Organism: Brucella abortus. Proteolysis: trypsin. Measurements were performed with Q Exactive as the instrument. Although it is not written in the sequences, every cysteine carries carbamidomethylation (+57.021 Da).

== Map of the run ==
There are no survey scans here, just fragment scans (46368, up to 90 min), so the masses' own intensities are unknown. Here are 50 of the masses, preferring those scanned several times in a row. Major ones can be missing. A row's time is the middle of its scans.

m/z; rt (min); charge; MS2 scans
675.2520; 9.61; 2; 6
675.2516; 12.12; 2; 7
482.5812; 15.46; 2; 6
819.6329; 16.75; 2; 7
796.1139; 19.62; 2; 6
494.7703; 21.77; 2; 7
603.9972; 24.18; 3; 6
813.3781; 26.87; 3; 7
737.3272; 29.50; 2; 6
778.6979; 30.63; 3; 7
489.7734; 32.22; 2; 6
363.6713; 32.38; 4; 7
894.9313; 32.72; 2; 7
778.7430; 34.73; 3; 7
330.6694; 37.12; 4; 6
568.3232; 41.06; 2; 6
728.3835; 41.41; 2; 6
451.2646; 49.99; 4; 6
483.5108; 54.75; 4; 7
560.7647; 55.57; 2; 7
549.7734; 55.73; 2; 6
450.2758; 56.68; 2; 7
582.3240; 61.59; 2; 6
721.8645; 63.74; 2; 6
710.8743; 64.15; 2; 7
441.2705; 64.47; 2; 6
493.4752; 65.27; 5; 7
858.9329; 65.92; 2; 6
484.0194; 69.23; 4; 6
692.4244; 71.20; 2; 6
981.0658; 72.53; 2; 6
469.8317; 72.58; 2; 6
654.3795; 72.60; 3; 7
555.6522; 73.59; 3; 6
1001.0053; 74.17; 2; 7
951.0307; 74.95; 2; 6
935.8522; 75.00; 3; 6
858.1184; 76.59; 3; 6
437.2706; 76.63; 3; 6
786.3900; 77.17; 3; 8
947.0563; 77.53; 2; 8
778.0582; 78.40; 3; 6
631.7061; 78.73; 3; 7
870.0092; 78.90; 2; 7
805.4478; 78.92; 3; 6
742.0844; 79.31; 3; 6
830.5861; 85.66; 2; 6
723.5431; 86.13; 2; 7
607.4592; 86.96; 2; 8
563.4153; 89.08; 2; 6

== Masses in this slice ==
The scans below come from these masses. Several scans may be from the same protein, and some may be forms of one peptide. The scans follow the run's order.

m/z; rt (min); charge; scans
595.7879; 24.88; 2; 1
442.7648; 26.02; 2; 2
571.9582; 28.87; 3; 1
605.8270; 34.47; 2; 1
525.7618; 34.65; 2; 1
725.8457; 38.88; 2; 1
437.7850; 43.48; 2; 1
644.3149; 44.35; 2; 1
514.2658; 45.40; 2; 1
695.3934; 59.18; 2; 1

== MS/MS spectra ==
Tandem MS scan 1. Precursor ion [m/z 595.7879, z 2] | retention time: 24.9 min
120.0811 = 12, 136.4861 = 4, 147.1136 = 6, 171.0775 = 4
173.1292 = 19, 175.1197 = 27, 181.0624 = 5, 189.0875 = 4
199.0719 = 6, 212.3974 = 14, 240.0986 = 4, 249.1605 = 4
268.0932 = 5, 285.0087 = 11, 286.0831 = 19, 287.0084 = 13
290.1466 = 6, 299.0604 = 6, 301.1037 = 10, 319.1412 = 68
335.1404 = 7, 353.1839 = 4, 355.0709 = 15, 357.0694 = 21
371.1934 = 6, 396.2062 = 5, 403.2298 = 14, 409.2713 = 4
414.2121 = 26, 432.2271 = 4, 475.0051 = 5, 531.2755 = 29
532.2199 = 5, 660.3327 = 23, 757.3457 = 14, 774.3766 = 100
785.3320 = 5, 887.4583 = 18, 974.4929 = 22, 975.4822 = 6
Annotated peaks:
* 175.1197 = y1 +R
* 290.1466 = y2 +D
* 403.2298 = y3 +I
* 660.3327 = y5 +EQ
* 774.3766 = y6 +N
* 887.4583 = y7 +I
* 974.4929 = y8 +S
* 757.3457 = y6-NH3
* 199.0719 = b2-H2O
* 189.0875 = a2
* 353.1839 = int(EQI-H2O)
* 371.1934 = int(EQI)
Sequence: ESSINEQIDR - 99%
From: UvrABC system protein B (uvrB, Q57C02)

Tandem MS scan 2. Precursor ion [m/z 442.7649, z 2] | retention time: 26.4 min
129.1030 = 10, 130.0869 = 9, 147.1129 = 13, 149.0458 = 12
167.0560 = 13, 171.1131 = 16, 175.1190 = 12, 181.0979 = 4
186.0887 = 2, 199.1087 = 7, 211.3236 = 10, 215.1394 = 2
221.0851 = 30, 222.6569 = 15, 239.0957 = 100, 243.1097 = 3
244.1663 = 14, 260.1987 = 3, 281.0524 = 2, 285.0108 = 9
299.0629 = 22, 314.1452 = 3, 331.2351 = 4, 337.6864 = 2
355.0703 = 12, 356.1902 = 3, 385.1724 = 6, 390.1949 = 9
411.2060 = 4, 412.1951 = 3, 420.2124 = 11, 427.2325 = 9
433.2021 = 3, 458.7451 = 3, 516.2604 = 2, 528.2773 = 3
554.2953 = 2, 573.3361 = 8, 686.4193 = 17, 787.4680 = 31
Annotated peaks:
* 147.1129 = y1 +K
* 260.1987 = y2 +I
* 331.2351 = y3 +A
* 573.3361 = y5 +NQ
* 686.4193 = y6 +L
* 787.4680 = y7 +T
* 199.1087 = b2 +PT
* 554.2953 = b5 +LNQ
* 129.1030 = y1-H2O
* 130.0869 = y1-NH3
* 181.0979 = b2-H2O
* 171.1131 = a2
* 314.1452 = int(NQA)
* 427.2325 = int(LNQA)
Sequence: PTLNQAIK - 99%
From: UvrABC system protein B (uvrB, Q57C02)

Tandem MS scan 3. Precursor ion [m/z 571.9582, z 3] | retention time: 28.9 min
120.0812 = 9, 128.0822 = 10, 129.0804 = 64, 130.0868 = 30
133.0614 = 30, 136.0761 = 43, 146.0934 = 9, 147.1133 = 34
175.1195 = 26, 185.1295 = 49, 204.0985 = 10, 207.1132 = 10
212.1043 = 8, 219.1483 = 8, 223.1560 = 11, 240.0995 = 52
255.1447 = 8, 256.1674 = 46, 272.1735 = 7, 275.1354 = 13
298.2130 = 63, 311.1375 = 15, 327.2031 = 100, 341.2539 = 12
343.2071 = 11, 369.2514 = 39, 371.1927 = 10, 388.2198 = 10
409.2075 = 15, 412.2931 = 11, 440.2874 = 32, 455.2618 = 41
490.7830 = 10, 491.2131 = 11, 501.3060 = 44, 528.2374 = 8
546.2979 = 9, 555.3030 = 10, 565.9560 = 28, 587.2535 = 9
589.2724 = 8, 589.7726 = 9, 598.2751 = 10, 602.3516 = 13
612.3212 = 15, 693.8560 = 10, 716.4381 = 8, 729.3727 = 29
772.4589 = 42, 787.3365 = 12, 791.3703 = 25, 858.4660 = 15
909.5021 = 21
Annotated peaks:
* 147.1133 = y1 +K
* 501.3060 = y5
* 602.3516 = y6 +T
* 772.4589 = y8 +GI
* 455.2618 = y9^2 +H
* 490.7830 = y10^2 +A
* 555.3030 = y11^2 +E
* 612.3212 = y12^2 +N
* 693.8560 = y13^2 +Y
* 729.3727 = y14^2 +A
* 130.0868 = y1-NH3
* 546.2979 = y11-H2O^2
* 240.0995 = b2-NH3
* 311.1375 = b3-NH3
* 587.2535 = b5-H2O
* 787.3365 = b7-H2O
* 491.2131 = b9-H2O^2
* 598.2751 = b11-H2O^2
* 565.9560 = prec-H2O^3
* 136.0761 = imm. Y
Sequence: QQAYNEAHGITPASVK - 99%
From: UvrABC system protein B (uvrB, Q57C02)

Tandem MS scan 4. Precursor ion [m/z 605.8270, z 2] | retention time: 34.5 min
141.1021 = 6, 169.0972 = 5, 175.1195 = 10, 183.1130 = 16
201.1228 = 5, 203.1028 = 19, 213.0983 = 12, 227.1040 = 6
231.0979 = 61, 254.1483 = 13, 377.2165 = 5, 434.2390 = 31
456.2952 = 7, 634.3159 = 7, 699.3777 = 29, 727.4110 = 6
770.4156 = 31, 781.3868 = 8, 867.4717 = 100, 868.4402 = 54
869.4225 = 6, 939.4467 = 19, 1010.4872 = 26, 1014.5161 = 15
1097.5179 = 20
Annotated peaks:
* 175.1195 = y1 +R
* 456.2952 = y4 +API
* 699.3777 = y7 +GGE
* 770.4156 = y8 +A
* 867.4717 = y9 +P
* 434.2390 = y9^2
* 231.0979 = b2 +TE
* 203.1028 = a2
* 141.1021 = int(PA-CO)
* 169.0972 = int(PA)
Sequence: TEIPAGGEAPIR - 99%
From: UvrABC system protein B (uvrB, Q57C02)

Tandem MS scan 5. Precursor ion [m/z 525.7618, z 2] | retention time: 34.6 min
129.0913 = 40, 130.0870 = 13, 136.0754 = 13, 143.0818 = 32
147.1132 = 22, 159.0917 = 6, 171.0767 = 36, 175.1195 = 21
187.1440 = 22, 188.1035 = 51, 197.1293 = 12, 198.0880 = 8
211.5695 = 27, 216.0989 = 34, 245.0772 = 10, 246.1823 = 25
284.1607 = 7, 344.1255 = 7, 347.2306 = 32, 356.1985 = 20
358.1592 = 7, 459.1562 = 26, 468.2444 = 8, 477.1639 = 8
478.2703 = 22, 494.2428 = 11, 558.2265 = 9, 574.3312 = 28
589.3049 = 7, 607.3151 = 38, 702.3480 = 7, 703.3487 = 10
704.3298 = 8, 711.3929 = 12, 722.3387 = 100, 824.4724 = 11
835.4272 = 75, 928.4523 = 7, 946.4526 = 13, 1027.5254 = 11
Annotated peaks:
* 147.1132 = y1 +K
* 246.1823 = y2 +V
* 347.2306 = y3 +T
* 478.2703 = y4 +M
* 607.3151 = y5 +E
* 722.3387 = y6 +D
* 835.4272 = y7 +L
* 216.0989 = b2 +NT
* 130.0870 = y1-NH3
* 589.3049 = y5-H2O
* 704.3298 = y6-H2O
* 198.0880 = b2-H2O
* 188.1035 = a2
* 245.0772 = int(DE)
* 477.1639 = int(DEMT)
Sequence: NTLDEMTVK - 99%
From: UvrABC system protein B (uvrB, Q57C02)

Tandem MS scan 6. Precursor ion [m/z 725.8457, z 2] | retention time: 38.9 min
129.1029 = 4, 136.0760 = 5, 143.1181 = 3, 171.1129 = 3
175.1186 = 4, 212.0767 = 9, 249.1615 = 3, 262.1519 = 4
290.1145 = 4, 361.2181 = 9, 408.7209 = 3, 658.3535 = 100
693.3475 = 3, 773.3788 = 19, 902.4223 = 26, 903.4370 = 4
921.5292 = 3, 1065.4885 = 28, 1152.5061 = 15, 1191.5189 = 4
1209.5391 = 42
Annotated peaks:
* 175.1186 = y1 +R
* 262.1519 = y2 +S
* 361.2181 = y3 +V
* 658.3535 = y6 +PAE
* 773.3788 = y7 +D
* 902.4223 = y8 +E
* 1065.4885 = y9 +Y
* 1152.5061 = y10 +S
* 1209.5391 = y11 +G
* 1191.5189 = y11-H2O
* 143.1181 = int(GI-CO)
* 171.1129 = int(GI)
* 136.0760 = imm. Y
Sequence: AGIGSYEDPAEVSR - 99%
From: UvrABC system protein B (uvrB, Q57C02)

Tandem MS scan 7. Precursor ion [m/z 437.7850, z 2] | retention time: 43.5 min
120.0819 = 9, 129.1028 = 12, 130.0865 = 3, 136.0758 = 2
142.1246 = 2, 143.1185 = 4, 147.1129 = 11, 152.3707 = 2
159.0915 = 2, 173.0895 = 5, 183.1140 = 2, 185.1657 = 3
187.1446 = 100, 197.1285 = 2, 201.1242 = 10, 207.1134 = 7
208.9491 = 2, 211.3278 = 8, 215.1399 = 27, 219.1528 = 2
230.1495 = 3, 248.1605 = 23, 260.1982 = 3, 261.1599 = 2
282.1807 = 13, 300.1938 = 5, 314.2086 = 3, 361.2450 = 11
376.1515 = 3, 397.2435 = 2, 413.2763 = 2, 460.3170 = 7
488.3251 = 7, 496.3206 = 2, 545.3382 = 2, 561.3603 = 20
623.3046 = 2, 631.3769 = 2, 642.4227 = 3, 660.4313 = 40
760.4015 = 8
Annotated peaks:
* 147.1129 = y1 +K
* 248.1605 = y2 +T
* 361.2450 = y3 +L
* 460.3170 = y4 +V
* 561.3603 = y5 +T
* 660.4313 = y6 +V
* 215.1399 = b2 +TL
* 314.2086 = b3 +V
* 129.1028 = y1-H2O
* 130.0865 = y1-NH3
* 230.1495 = y2-H2O
* 642.4227 = y6-H2O
* 197.1285 = b2-H2O
* 397.2435 = b4-H2O
* 496.3206 = b5-H2O
* 187.1446 = a2
* 183.1140 = int(VT-H2O)
* 201.1242 = int(VT)
* 282.1807 = int(VTV-H2O)
* 300.1938 = int(VTV)
* 413.2763 = int(LVTV)
Sequence: TLVTVLTK - 99%
From: UvrABC system protein B (uvrB, Q57C02)

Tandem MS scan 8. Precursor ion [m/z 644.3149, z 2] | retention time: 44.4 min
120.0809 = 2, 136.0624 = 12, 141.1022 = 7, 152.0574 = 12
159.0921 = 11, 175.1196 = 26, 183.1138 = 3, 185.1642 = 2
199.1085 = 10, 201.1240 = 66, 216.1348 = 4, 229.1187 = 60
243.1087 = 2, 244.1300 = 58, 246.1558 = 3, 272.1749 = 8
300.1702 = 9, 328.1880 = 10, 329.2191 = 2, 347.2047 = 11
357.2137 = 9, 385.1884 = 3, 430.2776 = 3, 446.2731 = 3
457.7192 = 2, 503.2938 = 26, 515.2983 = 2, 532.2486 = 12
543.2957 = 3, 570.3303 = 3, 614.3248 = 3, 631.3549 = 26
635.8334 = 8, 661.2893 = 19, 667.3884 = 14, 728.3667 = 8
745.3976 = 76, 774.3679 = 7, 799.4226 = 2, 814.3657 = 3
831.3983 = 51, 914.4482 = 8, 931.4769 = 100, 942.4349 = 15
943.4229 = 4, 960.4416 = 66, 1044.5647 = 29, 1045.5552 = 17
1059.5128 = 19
Annotated peaks:
* 175.1196 = y1 +R
* 532.2486 = y4 +NQD
* 661.2893 = y5 +E
* 831.3983 = y7 +GL
* 960.4416 = y8 +E
* 1059.5128 = y9 +V
* 229.1187 = b2 +DL
* 328.1880 = b3 +V
* 814.3657 = y7-NH3
* 942.4349 = y8-H2O
* 943.4229 = y8-NH3
* 201.1240 = a2
* 243.1087 = int(NQ)
Sequence: DLVEGLENQDR - 99%
From: UvrABC system protein B (uvrB, Q57C02)
Probably co-isolated: SGVLWNQGVTAR/2 at m/z 644.35, with b3 244.1300, y2 246.1558, y3 347.2047, b4 357.2137, y4 446.2731, y5 503.2938, b5 543.2957, y6 631.3549, y7 745.3976, y8 931.4769, y9 1044.5647

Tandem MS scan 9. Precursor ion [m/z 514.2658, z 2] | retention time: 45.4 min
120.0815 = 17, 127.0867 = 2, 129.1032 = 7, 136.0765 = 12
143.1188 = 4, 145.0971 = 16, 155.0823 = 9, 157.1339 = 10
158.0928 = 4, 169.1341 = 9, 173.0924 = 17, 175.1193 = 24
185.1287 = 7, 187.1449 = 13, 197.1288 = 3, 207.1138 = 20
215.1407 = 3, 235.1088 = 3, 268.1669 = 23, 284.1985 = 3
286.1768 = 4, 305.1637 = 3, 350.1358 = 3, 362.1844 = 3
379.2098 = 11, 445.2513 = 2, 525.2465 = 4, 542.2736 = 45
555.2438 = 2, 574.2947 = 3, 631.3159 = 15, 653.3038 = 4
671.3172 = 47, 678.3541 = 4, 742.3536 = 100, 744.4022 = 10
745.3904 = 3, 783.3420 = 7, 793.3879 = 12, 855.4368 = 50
Annotated peaks:
* 175.1193 = y1 +R
* 379.2098 = y3 +GF
* 542.2736 = y4 +Y
* 671.3172 = y5 +E
* 742.3536 = y6 +A
* 855.4368 = y7 +L
* 173.0924 = b2 +AT
* 286.1768 = b3 +L
* 158.0928 = y1-NH3
* 305.1637 = y2-NH3
* 362.1844 = y3-NH3
* 525.2465 = y4-NH3
* 653.3038 = y5-H2O
* 155.0823 = b2-H2O
* 268.1669 = b3-H2O
* 631.3159 = b6-H2O
* 145.0971 = a2
* 157.1339 = int(LA-CO)
* 185.1287 = int(LA)
* 187.1449 = int(TL-CO)
* 197.1288 = int(TL-H2O)
* 215.1407 = int(TL)
* 350.1358 = int(EYG)
* 120.0815 = imm. F
* 136.0765 = imm. Y
Sequence: ATLAEYGFR - 99%
From: UvrABC system protein B (uvrB, Q57C02)

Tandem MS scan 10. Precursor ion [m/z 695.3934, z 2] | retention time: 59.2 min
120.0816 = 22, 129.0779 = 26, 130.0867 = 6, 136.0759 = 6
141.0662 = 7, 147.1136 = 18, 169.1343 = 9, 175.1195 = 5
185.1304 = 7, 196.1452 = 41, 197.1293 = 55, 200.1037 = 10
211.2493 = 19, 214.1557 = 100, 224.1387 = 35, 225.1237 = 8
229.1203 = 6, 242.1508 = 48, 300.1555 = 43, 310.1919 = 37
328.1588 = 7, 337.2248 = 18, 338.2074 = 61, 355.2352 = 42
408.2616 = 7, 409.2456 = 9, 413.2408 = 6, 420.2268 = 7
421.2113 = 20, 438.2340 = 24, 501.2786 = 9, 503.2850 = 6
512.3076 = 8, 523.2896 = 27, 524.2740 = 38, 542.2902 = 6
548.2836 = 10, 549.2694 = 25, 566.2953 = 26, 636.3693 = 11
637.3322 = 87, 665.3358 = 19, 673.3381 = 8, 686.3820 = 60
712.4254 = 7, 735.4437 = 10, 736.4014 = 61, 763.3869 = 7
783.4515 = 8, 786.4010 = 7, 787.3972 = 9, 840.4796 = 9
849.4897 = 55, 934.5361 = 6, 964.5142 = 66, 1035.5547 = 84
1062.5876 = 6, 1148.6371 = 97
Annotated peaks:
* 147.1136 = y1 +K
* 438.2340 = y3 +QY
* 566.2953 = y4 +Q
* 637.3322 = y5 +A
* 736.4014 = y6 +V
* 849.4897 = y7 +L
* 964.5142 = y8 +D
* 1035.5547 = y9 +A
* 1148.6371 = y10 +L
* 242.1508 = b2 +QL
* 355.2352 = b3 +L
* 130.0867 = y1-NH3
* 420.2268 = y3-H2O
* 421.2113 = y3-NH3
* 548.2836 = y4-H2O
* 549.2694 = y4-NH3
* 224.1387 = b2-H2O
* 225.1237 = b2-NH3
* 337.2248 = b3-H2O
* 338.2074 = b3-NH3
* 408.2616 = b4-H2O
* 409.2456 = b4-NH3
* 523.2896 = b5-H2O
* 524.2740 = b5-NH3
* 636.3693 = b6-H2O
* 735.4437 = b7-H2O
* 934.5361 = b9-H2O
* 214.1557 = a2
* 686.3820 = prec-H2O^2
* 185.1304 = int(LA)
* 200.1037 = int(AQ)
* 229.1203 = int(DL)
* 300.1555 = int(LAD)
* 413.2408 = int(LLAD)
* 136.0759 = imm. Y
Sequence: QLLADLVAQQYK - 99%
From: UvrABC system protein B (uvrB, Q57C02)

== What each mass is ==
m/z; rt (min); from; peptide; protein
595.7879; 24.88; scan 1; ESSINEQIDR; uvrB
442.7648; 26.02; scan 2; PTLNQAIK; uvrB
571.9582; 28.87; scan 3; QQAYNEAHGITPASVK; uvrB
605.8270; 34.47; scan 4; TEIPAGGEAPIR; uvrB
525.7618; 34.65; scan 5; NTLDEMTVK; uvrB
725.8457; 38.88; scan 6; AGIGSYEDPAEVSR; uvrB
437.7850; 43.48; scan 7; TLVTVLTK; uvrB
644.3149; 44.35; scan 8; DLVEGLENQDR; uvrB
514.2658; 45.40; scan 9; ATLAEYGFR; uvrB
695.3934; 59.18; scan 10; QLLADLVAQQYK; uvrB

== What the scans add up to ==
- Scans 1, 2, 3, 4, 5, 6, 7, 8, 9 and 10: 10 peptides of UvrABC system protein B (uvrB, Q57C02). These scans cover residues 171-181, 260-269, 319-330, 402-409, 507-515, 597-604, 723-738, 889-897, 899-910 and 914-927 of its 940 residues.